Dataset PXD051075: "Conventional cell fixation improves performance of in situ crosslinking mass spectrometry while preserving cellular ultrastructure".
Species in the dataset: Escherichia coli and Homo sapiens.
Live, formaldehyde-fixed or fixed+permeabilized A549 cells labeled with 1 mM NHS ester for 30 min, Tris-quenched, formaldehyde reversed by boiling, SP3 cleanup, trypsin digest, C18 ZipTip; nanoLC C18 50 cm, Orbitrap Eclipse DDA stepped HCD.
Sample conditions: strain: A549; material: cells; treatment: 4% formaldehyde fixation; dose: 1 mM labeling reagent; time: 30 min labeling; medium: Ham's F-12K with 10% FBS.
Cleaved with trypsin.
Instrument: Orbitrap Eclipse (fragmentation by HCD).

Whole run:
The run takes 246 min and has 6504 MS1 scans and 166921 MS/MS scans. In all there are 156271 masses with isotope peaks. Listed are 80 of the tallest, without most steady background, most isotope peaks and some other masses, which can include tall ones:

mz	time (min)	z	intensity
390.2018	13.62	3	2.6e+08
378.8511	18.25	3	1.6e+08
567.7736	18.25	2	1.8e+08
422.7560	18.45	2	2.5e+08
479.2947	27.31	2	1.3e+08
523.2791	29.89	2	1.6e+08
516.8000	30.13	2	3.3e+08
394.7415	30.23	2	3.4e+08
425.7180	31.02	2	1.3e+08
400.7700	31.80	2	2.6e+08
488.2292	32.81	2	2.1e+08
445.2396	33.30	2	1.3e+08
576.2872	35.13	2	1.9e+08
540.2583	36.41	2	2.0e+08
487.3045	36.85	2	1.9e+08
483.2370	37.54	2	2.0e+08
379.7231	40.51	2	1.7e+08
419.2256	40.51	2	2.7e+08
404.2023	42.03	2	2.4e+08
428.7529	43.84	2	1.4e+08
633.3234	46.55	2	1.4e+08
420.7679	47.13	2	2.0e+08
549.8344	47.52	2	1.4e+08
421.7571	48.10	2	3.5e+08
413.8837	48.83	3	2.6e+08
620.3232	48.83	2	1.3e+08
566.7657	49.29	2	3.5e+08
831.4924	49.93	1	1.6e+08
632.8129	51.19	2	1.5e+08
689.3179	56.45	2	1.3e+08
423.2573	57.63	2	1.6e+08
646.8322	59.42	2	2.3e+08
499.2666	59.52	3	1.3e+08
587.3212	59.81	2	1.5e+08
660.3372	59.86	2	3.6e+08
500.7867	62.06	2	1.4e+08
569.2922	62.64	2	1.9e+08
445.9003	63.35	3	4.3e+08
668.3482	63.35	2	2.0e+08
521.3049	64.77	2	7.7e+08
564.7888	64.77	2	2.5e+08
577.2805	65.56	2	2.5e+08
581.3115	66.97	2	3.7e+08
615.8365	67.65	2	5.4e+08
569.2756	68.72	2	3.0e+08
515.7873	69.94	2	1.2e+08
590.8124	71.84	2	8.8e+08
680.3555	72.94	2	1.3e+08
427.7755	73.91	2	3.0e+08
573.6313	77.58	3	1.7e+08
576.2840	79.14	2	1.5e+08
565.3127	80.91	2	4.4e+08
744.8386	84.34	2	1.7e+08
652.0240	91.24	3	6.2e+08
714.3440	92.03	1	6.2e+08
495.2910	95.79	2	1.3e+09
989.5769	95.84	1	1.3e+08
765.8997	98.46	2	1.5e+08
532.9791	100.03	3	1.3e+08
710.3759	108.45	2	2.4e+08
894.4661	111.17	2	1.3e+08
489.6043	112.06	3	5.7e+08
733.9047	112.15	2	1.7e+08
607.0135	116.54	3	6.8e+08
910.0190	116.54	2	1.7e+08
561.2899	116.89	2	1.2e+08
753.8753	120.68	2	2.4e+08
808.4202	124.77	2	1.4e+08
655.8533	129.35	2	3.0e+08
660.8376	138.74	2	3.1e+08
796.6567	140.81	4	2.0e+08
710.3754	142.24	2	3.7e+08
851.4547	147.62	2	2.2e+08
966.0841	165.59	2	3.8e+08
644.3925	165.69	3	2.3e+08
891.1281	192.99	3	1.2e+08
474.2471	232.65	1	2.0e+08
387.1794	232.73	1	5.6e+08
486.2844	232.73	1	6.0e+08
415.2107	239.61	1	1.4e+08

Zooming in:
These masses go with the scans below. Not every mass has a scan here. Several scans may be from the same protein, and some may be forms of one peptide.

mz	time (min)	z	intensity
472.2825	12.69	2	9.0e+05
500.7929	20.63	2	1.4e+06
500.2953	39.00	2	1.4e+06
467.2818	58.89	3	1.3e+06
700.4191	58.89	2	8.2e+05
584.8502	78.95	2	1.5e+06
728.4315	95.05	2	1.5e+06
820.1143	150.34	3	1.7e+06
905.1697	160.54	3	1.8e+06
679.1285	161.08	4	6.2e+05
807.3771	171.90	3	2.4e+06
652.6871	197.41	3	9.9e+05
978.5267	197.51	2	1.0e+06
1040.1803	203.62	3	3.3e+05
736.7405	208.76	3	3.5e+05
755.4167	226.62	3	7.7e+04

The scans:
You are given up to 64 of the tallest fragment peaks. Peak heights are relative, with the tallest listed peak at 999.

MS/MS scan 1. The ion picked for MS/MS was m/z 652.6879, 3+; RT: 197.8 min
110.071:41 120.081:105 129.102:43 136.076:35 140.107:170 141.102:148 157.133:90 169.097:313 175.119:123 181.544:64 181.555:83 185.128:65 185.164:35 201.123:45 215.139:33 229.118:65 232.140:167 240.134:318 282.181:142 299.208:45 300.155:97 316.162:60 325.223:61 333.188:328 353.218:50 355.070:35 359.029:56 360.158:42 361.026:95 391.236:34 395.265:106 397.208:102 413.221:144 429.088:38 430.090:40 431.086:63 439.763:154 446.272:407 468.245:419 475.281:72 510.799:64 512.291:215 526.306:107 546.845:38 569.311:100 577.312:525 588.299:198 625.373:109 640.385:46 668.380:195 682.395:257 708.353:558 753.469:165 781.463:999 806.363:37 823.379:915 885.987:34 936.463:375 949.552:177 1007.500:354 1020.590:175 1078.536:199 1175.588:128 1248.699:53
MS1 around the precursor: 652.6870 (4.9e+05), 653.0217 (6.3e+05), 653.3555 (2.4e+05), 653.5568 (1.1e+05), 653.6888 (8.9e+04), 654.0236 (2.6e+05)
Peaks accounted for:
141.102: internal PA-CO
157.133: internal AL-CO
169.097: internal PA
175.119: y1
185.128: internal AL
201.123: internal LD-CO
215.139: internal LT
229.118: internal LD
232.140: y2
240.134: internal PAA
282.181: internal PK[+56.0262]
300.155: internal ALD
316.162: y3-NH3
333.188: y3
353.218: internal VGVP
360.158: internal LDM
391.236: b7++
395.265: b3
413.221: internal PK[+56.0262]M
439.763: b8++
446.272: y4
468.245: internal PAALD
475.281: b9++
510.799: b10++
512.291: internal PK[+56.0262]MV
526.306: b4
569.311: internal PK[+56.0262]MVG
577.312: y5
588.299: y11++
625.373: b5
668.380: internal PK[+56.0262]MVGV
682.395: b6
708.353: y6
753.469: a7
781.463: b7
823.379: y7
936.463: y8
949.552: b9
1007.500: y9
1020.590: b10
1078.536: y10
1175.588: y11
1248.699: b12
Call: LPK[+56.0262]MVGVPAALDMMLTGR
Match probability: 30%
Lower-ranked matches: none
Source protein: Trifunctional enzyme subunit alpha, mitochondrial (HADHA, P40939), if the peptide is right

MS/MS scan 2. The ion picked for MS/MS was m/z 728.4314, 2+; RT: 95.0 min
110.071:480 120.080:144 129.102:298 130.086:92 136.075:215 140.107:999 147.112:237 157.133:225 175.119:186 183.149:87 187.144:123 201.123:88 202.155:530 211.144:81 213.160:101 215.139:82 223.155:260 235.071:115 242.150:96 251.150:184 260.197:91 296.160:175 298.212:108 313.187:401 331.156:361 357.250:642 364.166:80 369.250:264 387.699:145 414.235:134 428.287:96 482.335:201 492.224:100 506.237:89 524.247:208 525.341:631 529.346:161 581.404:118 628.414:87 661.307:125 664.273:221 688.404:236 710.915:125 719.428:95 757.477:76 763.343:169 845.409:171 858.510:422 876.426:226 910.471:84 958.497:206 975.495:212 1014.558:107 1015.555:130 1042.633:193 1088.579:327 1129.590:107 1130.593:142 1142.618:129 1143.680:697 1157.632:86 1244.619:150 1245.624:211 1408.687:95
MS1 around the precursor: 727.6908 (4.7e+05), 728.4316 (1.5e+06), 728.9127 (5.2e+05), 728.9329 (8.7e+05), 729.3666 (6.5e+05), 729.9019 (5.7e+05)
Peaks accounted for:
129.102: y1-H2O
130.086: y1-NH3
136.075: immonium Y
147.112: y1
157.133: a1
260.197: y2
296.160: b2-NH3
313.187: b2
357.250: y3
414.235: b3
428.287: y4
525.341: y5
688.404: y6
719.428: prec-H2O++
858.510: y8
1042.633: y9
1143.680: y10
Call: K[+56.0262]QTK[+56.0262]GLYPAPLK
Match probability: 90%
Lower-ranked matches: none
Source protein: Trifunctional enzyme subunit alpha, mitochondrial (HADHA, P40939)

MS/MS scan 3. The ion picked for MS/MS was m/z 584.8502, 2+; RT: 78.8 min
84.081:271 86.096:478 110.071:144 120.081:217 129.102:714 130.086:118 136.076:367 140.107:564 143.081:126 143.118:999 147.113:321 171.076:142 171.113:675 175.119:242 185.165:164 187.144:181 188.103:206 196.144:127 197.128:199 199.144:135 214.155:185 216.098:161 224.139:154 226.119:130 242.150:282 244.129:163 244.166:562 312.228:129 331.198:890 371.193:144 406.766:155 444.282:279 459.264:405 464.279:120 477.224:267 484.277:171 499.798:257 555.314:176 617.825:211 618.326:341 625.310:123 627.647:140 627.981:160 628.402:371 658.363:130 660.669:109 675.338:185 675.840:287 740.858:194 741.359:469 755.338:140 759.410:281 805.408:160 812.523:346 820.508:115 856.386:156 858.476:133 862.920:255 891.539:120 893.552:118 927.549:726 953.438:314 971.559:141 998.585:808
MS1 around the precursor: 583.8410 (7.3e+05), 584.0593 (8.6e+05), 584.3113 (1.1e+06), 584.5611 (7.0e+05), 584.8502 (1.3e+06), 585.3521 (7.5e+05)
Peaks accounted for:
84.081: immonium K-NH3
86.096: immonium L/I
129.102: y1-H2O
130.086: y1-NH3
143.118: a2
147.113: y1
171.113: b2
214.155: a3
224.139: b3-H2O
242.150: b3
244.166: y2
331.198: y3
371.193: internal ADK[+56.0262]
406.766: y6++
444.282: y4
464.279: y7++
484.277: internal DK[+56.0262]K[+56.0262]
499.798: y8++
555.314: internal ADK[+56.0262]K[+56.0262]
628.402: y5
812.523: y6
927.549: y7
998.585: y8
Call: GLADK[+56.0262]K[+56.0262]ISPK
Match probability: 90%
Lower-ranked matches: none
Source protein: Trifunctional enzyme subunit alpha, mitochondrial (HADHA, P40939)

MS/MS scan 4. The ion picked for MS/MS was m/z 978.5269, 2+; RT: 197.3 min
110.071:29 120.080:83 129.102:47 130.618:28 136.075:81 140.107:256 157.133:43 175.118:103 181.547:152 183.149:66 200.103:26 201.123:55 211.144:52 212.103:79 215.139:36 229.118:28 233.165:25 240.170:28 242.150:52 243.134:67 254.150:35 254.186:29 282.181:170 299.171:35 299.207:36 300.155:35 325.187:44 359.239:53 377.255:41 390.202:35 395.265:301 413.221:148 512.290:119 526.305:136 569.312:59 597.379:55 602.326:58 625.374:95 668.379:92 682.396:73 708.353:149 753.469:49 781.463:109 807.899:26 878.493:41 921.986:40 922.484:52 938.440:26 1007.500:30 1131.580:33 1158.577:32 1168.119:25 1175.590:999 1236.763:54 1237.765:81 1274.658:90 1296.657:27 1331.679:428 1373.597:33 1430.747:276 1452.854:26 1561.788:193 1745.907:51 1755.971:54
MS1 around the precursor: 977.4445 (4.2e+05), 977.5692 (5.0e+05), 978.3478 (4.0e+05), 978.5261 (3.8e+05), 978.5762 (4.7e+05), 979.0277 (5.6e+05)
Peaks accounted for:
175.118: y1
183.149: a2
201.123: internal LD-CO
211.144: b2
215.139: internal LT
229.118: internal LD
254.150: internal GVP
254.186: internal PK[+56.0262]-CO
282.181: internal PK[+56.0262]
300.155: internal ALD
325.187: internal GVPA
377.255: b3-H2O
395.265: b3
413.221: internal PK[+56.0262]M
512.290: internal PK[+56.0262]MV
526.305: b4
569.312: internal PK[+56.0262]MVG
597.379: a5
625.374: b5
668.379: internal PK[+56.0262]MVGV
682.396: b6
708.353: y6
753.469: a7
781.463: b7
921.986: y17++
922.484: y17++ isotope
1007.500: y9
1175.590: y11
1274.658: y12
1331.679: y13
1430.747: y14
1561.788: y15
1745.907: y16
Call: LPK[+56.0262]MVGVPAALDMMLTGR
Match probability: 90%
Lower-ranked matches: none
Source protein: Trifunctional enzyme subunit alpha, mitochondrial (HADHA, P40939)

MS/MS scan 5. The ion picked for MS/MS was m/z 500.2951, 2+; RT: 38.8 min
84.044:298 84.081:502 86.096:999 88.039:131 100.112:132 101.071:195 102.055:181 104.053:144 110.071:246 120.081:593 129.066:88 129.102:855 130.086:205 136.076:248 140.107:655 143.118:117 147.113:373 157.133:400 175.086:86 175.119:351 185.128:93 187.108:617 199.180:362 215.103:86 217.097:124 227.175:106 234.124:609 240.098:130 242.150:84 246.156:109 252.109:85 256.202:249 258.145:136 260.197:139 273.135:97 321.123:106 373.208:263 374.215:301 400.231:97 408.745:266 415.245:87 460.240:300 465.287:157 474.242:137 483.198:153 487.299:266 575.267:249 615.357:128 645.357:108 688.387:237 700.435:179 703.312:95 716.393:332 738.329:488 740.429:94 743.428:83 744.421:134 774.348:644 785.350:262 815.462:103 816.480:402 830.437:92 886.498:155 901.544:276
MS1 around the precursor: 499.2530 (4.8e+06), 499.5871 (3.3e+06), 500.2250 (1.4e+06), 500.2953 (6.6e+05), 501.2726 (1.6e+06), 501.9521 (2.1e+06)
Peaks accounted for:
84.044: immonium E-H2O
102.055: immonium E
157.133: a1
175.119: y1
256.202: a2
716.393: y5
815.462: y6
Call: K[+56.0262]VEEK[+56.0262]VR
Match probability: 40%
Lower-ranked matches: none
Source protein: Trifunctional enzyme subunit alpha, mitochondrial (HADHA, P40939), if the peptide is right

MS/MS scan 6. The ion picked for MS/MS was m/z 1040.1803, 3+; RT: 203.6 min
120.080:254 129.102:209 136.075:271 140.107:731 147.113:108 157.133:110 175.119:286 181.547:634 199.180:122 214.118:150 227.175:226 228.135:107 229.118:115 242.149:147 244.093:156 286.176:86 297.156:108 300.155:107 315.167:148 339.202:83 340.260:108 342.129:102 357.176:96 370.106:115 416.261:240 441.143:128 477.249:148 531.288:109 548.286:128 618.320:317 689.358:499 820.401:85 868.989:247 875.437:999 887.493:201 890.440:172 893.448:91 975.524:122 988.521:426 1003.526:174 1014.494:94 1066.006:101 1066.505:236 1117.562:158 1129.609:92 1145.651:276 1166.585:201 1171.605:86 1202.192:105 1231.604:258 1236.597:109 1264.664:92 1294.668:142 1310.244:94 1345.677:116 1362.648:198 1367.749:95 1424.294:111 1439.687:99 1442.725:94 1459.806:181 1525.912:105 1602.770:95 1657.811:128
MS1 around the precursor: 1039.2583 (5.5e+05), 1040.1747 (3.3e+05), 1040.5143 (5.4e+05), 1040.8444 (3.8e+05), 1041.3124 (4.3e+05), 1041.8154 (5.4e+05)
Peaks accounted for:
120.080: immonium F
175.119: y1
214.118: b2
297.156: b3-H2O
315.167: b3
357.176: internal NEI
416.261: y3
531.288: y4
618.320: y5
689.358: y6
820.401: b14-H2O++
875.437: y7
988.521: y8
1066.006: b18++
1066.505: b18++ isotope
1117.562: y9
1231.604: y10
1294.668: b11
1362.648: y11
1657.811: b14
Call: VNTLSK[+56.0262]ELHSEFSEVMNEIWASDQIR
Match probability: 90%
Lower-ranked matches: none
Source protein: Trifunctional enzyme subunit alpha, mitochondrial (HADHA, P40939)

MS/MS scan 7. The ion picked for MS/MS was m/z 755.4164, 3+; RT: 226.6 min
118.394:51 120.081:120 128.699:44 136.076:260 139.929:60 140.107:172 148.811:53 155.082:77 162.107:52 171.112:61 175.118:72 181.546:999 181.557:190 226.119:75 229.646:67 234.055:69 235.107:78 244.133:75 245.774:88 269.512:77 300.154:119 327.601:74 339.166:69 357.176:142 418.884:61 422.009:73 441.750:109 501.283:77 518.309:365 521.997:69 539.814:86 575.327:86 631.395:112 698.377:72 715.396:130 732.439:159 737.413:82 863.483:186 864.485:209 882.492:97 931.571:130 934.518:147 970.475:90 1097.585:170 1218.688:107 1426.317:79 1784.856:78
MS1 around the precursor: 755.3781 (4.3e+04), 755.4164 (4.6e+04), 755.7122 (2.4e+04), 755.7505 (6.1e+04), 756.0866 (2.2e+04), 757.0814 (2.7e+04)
Peaks accounted for:
120.081: immonium F
136.076: immonium Y
171.112: internal GL
175.118: y1
235.107: internal AY
300.154: b2
339.166: b3-H2O
357.176: b3
441.750: b7++
501.283: y4-NH3
518.309: y4
539.814: b9-H2O++
575.327: b10-H2O++
631.395: y5
698.377: b6
732.439: y6
863.483: y7
864.485: b7-H2O
882.492: b7
934.518: y8
1097.585: y9
Call: DK[+56.0262]GLVEK[+56.0262]LTAYAMTIPFVR
Match probability: 90%
Lower-ranked matches: none
Source protein: Trifunctional enzyme subunit alpha, mitochondrial (HADHA, P40939)

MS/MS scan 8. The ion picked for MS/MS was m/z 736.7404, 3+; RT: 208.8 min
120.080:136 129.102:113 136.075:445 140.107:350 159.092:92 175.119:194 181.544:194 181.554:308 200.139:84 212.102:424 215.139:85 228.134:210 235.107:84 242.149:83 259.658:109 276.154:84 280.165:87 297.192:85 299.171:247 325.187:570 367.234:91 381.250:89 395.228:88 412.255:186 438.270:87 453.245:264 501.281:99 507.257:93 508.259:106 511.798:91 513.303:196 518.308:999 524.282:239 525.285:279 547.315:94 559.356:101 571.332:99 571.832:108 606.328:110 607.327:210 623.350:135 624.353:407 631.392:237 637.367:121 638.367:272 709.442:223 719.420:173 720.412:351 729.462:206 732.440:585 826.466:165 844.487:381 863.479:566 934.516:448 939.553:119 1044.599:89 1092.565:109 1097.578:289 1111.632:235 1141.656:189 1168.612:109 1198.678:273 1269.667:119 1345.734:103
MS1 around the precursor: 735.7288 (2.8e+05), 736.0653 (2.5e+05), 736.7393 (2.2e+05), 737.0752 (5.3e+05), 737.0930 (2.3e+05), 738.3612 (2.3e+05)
Against scan 7, the neutral mass is about 56.03 Da lighter. Recurring here: scan 7's y1, y4, y5, y6, y7, y8 and y9. Shifted by that mass: that scan's b7 to 826.466.
Peaks accounted for:
120.080: immonium F
136.075: immonium Y
175.119: y1
259.658: y4++
501.281: y4-NH3
511.798: b9-H2O++
513.303: b5
518.308: y4
547.315: b10-H2O++
631.392: y5
732.440: y6
826.466: b7
863.479: y7
934.516: y8
939.553: b8
1097.578: y9
1111.632: b10
1168.612: y10
1269.667: y11
1345.734: b12
Call: DKGLVEK[+56.0262]LTAYAMTIPFVR
Match probability: 90%
Lower-ranked matches: none
Source protein: Trifunctional enzyme subunit alpha, mitochondrial (HADHA, P40939)

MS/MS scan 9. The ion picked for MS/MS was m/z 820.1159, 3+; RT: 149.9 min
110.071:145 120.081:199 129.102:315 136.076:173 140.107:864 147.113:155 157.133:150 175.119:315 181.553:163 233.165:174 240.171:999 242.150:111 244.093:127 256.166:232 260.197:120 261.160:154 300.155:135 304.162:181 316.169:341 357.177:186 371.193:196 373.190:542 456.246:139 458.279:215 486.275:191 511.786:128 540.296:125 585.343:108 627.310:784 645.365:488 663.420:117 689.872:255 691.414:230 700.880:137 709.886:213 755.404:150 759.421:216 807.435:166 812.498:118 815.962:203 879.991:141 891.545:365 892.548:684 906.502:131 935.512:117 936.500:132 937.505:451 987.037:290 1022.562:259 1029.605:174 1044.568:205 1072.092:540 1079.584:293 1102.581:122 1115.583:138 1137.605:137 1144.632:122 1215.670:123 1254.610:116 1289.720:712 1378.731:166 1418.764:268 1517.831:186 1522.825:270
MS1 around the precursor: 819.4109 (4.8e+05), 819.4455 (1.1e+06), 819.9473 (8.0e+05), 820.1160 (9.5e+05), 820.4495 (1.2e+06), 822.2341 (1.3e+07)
Peaks accounted for:
157.133: a1
175.119: y1
242.150: internal QL
244.093: internal DQ
304.162: y2
316.169: b2
357.177: internal DQL
373.190: b3
456.246: internal LVDQ
458.279: a4
486.275: b4
511.786: y9++
540.296: y10++
585.343: b5
627.310: y5
645.365: y12++
700.880: y13-H2O++
709.886: y13++
755.404: y6
759.421: y14++
815.962: y15++
879.991: y16++
937.505: y17++
987.037: y18++
1022.562: y9
1072.092: y20++
1079.584: y10
1137.605: y21++
1289.720: y12
1418.764: y13
1517.831: y14
Call: K[+56.0262]MGLVDQLVEPLGPGLKPPEER
Match probability: 90%
Lower-ranked matches: none
Source protein: Trifunctional enzyme subunit alpha, mitochondrial (HADHA, P40939)

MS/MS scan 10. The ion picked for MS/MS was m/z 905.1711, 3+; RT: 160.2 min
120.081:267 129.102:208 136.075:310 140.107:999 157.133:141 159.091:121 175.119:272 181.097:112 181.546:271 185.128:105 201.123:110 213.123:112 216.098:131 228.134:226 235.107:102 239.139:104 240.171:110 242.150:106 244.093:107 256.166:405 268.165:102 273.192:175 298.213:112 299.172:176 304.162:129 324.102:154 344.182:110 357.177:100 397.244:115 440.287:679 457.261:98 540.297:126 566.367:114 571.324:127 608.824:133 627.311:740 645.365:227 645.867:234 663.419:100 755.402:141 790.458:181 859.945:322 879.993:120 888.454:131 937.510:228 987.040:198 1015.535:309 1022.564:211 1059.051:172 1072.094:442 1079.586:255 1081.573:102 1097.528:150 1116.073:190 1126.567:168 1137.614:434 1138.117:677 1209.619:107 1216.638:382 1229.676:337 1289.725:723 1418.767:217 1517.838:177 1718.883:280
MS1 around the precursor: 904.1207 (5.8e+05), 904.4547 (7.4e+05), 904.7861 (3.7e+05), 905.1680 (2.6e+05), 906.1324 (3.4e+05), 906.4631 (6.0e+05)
Relative to scan 9, the neutral mass is about 255.17 Da heavier. Recurring here: scan 9's y12++, y13, y14, y16++, y17++, y18++, y20++ and y21++. Moved by the same mass: that scan's b2 to 571.324 (b4 here).
Peaks accounted for:
175.119: y1
216.098: internal DQ-CO
239.139: b2-NH3
242.150: internal QL
244.093: internal DQ
256.166: b2
268.165: internal PLG
304.162: y2
357.177: internal DQL
440.287: b3
540.297: y10++
571.324: b4
627.311: y5
645.365: y12++
645.867: y12++ isotope
755.402: y6
879.993: y16++
937.510: y17++
987.040: y18++
1022.564: y9
1072.094: y20++
1079.586: y10
1137.614: y21++
1138.117: y21++ isotope
1229.676: y22++
1289.725: y12
1418.767: y13
1517.838: y14
Call: AK[+56.0262]K[+56.0262]MGLVDQLVEPLGPGLKPPEER
Match probability: 90%
Lower-ranked matches: none
Source protein: Trifunctional enzyme subunit alpha, mitochondrial (HADHA, P40939)

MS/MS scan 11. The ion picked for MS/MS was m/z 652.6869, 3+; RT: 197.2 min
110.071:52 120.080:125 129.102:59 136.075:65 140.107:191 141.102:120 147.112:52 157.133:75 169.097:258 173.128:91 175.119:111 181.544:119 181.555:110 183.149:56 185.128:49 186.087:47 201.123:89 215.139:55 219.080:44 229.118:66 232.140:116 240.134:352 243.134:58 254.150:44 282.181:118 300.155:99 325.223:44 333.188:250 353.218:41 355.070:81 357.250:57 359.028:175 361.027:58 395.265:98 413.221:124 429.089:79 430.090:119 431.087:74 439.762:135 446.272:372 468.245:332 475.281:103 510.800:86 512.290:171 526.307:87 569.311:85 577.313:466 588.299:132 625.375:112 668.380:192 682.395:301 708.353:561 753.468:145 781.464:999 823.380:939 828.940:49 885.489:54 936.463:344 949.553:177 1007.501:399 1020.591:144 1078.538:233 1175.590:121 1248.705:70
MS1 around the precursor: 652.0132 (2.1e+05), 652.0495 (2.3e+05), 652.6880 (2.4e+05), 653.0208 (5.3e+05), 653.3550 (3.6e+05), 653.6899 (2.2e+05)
Peaks accounted for:
141.102: internal PA-CO
157.133: internal AL-CO
169.097: internal PA
175.119: y1
183.149: a2
185.128: internal AL
201.123: internal LD-CO
215.139: internal LT
229.118: internal LD
232.140: y2
240.134: internal PAA
254.150: internal GVP
282.181: internal PK[+56.0262]
300.155: internal ALD
333.188: y3
353.218: internal VGVP
395.265: b3
413.221: internal PK[+56.0262]M
439.762: b8++
446.272: y4
468.245: internal PAALD
475.281: b9++
510.800: b10++
512.290: internal PK[+56.0262]MV
526.307: b4
569.311: internal PK[+56.0262]MVG
577.313: y5
588.299: y11++
625.375: b5
668.380: internal PK[+56.0262]MVGV
682.395: b6
708.353: y6
753.468: a7
781.464: b7
823.380: y7
936.463: y8
949.553: b9
1007.501: y9
1020.591: b10
1078.538: y10
1175.590: y11
1248.705: b12
Call: LPK[+56.0262]MVGVPAALDMMLTGR
Match probability: 30%
Lower-ranked matches: none
Source protein: Trifunctional enzyme subunit alpha, mitochondrial (HADHA, P40939), if the peptide is right

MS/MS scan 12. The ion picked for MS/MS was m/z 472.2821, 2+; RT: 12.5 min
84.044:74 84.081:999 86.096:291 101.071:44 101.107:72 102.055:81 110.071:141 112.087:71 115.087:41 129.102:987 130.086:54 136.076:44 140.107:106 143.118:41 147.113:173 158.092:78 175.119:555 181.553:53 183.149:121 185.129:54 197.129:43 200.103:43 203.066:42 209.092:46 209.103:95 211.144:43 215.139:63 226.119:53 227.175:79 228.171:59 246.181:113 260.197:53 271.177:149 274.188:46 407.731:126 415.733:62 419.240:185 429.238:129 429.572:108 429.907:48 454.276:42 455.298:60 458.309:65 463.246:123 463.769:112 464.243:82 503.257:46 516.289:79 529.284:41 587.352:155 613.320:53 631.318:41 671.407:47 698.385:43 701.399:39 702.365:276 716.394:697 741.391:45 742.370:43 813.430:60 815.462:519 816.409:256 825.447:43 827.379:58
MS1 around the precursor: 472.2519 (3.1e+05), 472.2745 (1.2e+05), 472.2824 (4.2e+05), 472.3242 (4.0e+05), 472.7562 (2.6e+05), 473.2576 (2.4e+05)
Peaks accounted for:
84.044: immonium E-H2O
84.081: immonium K-NH3
101.107: a1
102.055: immonium E
112.087: immonium R-NH3
158.092: y1-NH3
175.119: y1
211.144: b2-NH3
228.171: b2
274.188: y2
458.309: y3
463.769: prec-NH3++
587.352: y4
698.385: y5-H2O
716.394: y5
815.462: y6
Call: KVEEK[+56.0262]VR
Match probability: 90%
Lower-ranked matches: none
Source protein: Trifunctional enzyme subunit alpha, mitochondrial (HADHA, P40939)

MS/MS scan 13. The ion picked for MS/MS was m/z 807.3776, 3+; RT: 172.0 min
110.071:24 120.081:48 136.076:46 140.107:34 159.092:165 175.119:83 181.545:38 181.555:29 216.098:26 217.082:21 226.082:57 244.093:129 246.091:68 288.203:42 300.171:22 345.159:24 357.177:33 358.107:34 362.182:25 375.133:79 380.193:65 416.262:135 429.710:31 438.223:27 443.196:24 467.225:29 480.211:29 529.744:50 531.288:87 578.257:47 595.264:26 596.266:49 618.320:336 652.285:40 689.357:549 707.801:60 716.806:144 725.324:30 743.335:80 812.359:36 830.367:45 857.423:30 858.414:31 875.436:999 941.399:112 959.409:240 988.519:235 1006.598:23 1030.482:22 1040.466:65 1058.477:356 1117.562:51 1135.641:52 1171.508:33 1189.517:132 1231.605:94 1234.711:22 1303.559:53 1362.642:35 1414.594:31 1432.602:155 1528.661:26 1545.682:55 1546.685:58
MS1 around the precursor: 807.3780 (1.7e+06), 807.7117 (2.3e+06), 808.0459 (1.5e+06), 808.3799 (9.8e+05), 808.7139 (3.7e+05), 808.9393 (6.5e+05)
Compared with scan 6, this peptide measures about 698.41 Da lighter. The peaks in common include scan 6's y4, y5, y6, y7, y8, y9, y10 and y11. Shifted by that mass, divided by the ion's charge: that scan's b11 to 596.266 (b5 here), b14 to 959.409 (b8 here), b18++ to 716.806 (b12++ here).
Peaks accounted for:
110.071: immonium H
120.081: immonium F
159.092: immonium W
175.119: y1
216.098: internal NE-CO
217.082: internal SE
226.082: internal NE-H2O
244.093: internal NE
246.091: internal MN
288.203: y2
300.171: internal IW
345.159: internal VMN
357.177: internal NEI
362.182: b3-H2O
375.133: internal MNE
380.193: b3
416.262: y3
429.710: y7-NH3++
438.223: y7++
467.225: b4
480.211: b8++
529.744: b9++
531.288: y4
578.257: b5-H2O
595.264: b10++
596.266: b5
618.320: y5
652.285: b11++
689.357: y6
707.801: b12-H2O++
716.806: b12++
725.324: b6-H2O
743.335: b6
812.359: b7-H2O
830.367: b7
857.423: y7-H2O
858.414: y7-NH3
875.436: y7
941.399: b8-H2O
959.409: b8
988.519: y8
1030.482: a9
1040.466: b9-H2O
1058.477: b9
1117.562: y9
1171.508: b10-H2O
1189.517: b10
1231.605: y10
1303.559: b11
1362.642: y11
1414.594: b12-H2O
1432.602: b12
1528.661: b13-NH3
1545.682: b13
1546.685: b13 isotope
Call: ELHSEFSEVMNEIWASDQIR
Match probability: 99%
Lower-ranked matches: none
Source protein: Trifunctional enzyme subunit alpha, mitochondrial (HADHA, P40939)

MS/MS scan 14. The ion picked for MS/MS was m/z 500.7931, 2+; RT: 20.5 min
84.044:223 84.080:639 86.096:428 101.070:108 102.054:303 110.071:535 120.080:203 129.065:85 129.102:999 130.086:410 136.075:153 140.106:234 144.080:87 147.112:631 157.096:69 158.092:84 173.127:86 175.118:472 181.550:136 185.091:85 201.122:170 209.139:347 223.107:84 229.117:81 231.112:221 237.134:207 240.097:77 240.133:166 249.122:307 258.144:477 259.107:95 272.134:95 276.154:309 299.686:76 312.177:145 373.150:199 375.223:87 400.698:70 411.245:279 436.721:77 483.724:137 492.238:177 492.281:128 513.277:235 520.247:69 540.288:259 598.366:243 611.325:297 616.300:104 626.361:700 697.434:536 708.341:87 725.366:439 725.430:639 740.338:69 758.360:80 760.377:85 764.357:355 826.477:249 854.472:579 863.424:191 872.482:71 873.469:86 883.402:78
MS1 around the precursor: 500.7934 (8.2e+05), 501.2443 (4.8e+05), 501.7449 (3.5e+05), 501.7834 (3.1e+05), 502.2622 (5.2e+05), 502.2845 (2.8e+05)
Peaks accounted for:
84.044: immonium E-H2O
84.080: immonium K-NH3
86.096: immonium L/I
102.054: immonium E
129.102: y1-H2O
130.086: y1-NH3
147.112: y1
258.144: y2-H2O
272.134: b2
276.154: y2
375.223: y3
492.281: prec-NH3++
513.277: b4
598.366: a5
626.361: b5
697.434: a6
725.430: b6
826.477: a7
854.472: b7
Call: RDK[+56.0262]GLVEK
Match probability: 90%
Lower-ranked matches: none
Source protein: Trifunctional enzyme subunit alpha, mitochondrial (HADHA, P40939)

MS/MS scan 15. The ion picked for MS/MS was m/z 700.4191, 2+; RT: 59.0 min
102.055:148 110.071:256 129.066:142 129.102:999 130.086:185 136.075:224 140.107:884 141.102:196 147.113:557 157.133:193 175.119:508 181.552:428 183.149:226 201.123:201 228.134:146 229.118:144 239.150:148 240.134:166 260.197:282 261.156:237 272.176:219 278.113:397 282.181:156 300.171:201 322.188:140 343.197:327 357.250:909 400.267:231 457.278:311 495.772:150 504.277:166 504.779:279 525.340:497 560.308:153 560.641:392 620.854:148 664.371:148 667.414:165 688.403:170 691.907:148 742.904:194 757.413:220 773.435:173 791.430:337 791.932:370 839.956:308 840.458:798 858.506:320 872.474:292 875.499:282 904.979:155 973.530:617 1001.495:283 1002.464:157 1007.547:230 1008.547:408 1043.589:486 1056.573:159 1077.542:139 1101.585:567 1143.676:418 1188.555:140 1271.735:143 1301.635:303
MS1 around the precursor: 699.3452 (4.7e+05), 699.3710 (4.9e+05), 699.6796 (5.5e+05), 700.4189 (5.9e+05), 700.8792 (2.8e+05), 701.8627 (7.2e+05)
Relative to scan 2, this peptide measures about 56.02 Da lighter. The peaks in common include scan 2's y1, y2, y3, y5, y6, y8 and y10.
Peaks accounted for:
129.102: y1-H2O
130.086: y1-NH3
136.075: immonium Y
147.113: y1
239.150: b2-H2O
240.134: b2-NH3
260.197: y2
282.181: internal APL
343.197: internal TK[+56.0262]G
357.250: y3
525.340: y5
688.403: y6
691.907: prec-NH3++
858.506: y8
875.499: b7
1043.589: b9
1143.676: y10
1271.735: y11
Call: KQTK[+56.0262]GLYPAPLK
Match probability: 90%
Lower-ranked matches: none
Source protein: Trifunctional enzyme subunit alpha, mitochondrial (HADHA, P40939)

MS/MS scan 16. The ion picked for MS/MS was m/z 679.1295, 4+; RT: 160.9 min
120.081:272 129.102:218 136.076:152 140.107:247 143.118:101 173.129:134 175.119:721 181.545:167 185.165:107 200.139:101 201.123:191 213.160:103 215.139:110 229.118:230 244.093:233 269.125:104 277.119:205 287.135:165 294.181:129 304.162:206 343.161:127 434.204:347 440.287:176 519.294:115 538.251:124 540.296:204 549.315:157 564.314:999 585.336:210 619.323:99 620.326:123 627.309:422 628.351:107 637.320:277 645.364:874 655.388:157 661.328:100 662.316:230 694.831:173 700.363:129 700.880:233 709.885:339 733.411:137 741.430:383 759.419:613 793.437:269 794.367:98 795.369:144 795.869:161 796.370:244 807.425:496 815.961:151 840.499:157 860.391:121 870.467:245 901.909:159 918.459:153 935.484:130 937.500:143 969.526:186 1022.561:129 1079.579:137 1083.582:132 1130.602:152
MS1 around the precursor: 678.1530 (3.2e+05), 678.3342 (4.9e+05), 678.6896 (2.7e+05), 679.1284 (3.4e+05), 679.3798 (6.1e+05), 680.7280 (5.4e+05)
The same neutral mass as scan 10, at another charge. Shared peaks include that scan's y1, y2, y5, y9, y10, y10++, y12++ and y17++.
Peaks accounted for:
175.119: y1
287.135: y2-NH3
304.162: y2
343.161: internal VDQ
440.287: b3
540.296: y10++
627.309: y5
628.351: b5
645.364: y12++
700.880: y13-H2O++
709.885: y13++
741.430: b6
759.419: y14++
815.961: y15++
840.499: b7
937.500: y17++
1022.561: y9
1079.579: y10
1083.582: b9
Call: AK[+56.0262]K[+56.0262]MGLVDQLVEPLGPGLKPPEER
Match probability: 75%
Lower-ranked matches: none
Source protein: Trifunctional enzyme subunit alpha, mitochondrial (HADHA, P40939), if the peptide is right

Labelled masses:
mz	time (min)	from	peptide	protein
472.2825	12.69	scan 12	KVEEK[+56.0262]VR	HADHA
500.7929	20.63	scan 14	RDK[+56.0262]GLVEK	HADHA
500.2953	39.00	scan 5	K[+56.0262]VEEK[+56.0262]VR (only a guess)	HADHA, if the peptide is right
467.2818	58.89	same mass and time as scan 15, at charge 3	KQTK[+56.0262]GLYPAPLK	HADHA
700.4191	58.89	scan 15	KQTK[+56.0262]GLYPAPLK	HADHA
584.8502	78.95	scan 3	GLADK[+56.0262]K[+56.0262]ISPK	HADHA
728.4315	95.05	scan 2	K[+56.0262]QTK[+56.0262]GLYPAPLK	HADHA
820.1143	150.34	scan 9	K[+56.0262]MGLVDQLVEPLGPGLKPPEER	HADHA
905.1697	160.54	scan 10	AK[+56.0262]K[+56.0262]MGLVDQLVEPLGPGLKPPEER	HADHA
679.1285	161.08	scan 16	AK[+56.0262]K[+56.0262]MGLVDQLVEPLGPGLKPPEER (uncertain)	HADHA, if the peptide is right
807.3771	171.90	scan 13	ELHSEFSEVMNEIWASDQIR	HADHA
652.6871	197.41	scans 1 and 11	LPK[+56.0262]MVGVPAALDMMLTGR (only a guess)	HADHA, if the peptide is right
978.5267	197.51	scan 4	LPK[+56.0262]MVGVPAALDMMLTGR	HADHA
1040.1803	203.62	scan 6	VNTLSK[+56.0262]ELHSEFSEVMNEIWASDQIR	HADHA
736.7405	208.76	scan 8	DKGLVEK[+56.0262]LTAYAMTIPFVR	HADHA
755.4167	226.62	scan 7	DK[+56.0262]GLVEK[+56.0262]LTAYAMTIPFVR	HADHA

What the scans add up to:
- Scans 2, 3, 4, 6, 7, 8, 9, 10, 12, 13, 14 and 15: 10 peptides of Trifunctional enzyme subunit alpha, mitochondrial (HADHA, P40939). These scans cover residues 61-86, 188-205, 212-235, 250-279 and 285-303 of its 763 residues. Scans 1, 5, 11 and 16 may belong here too.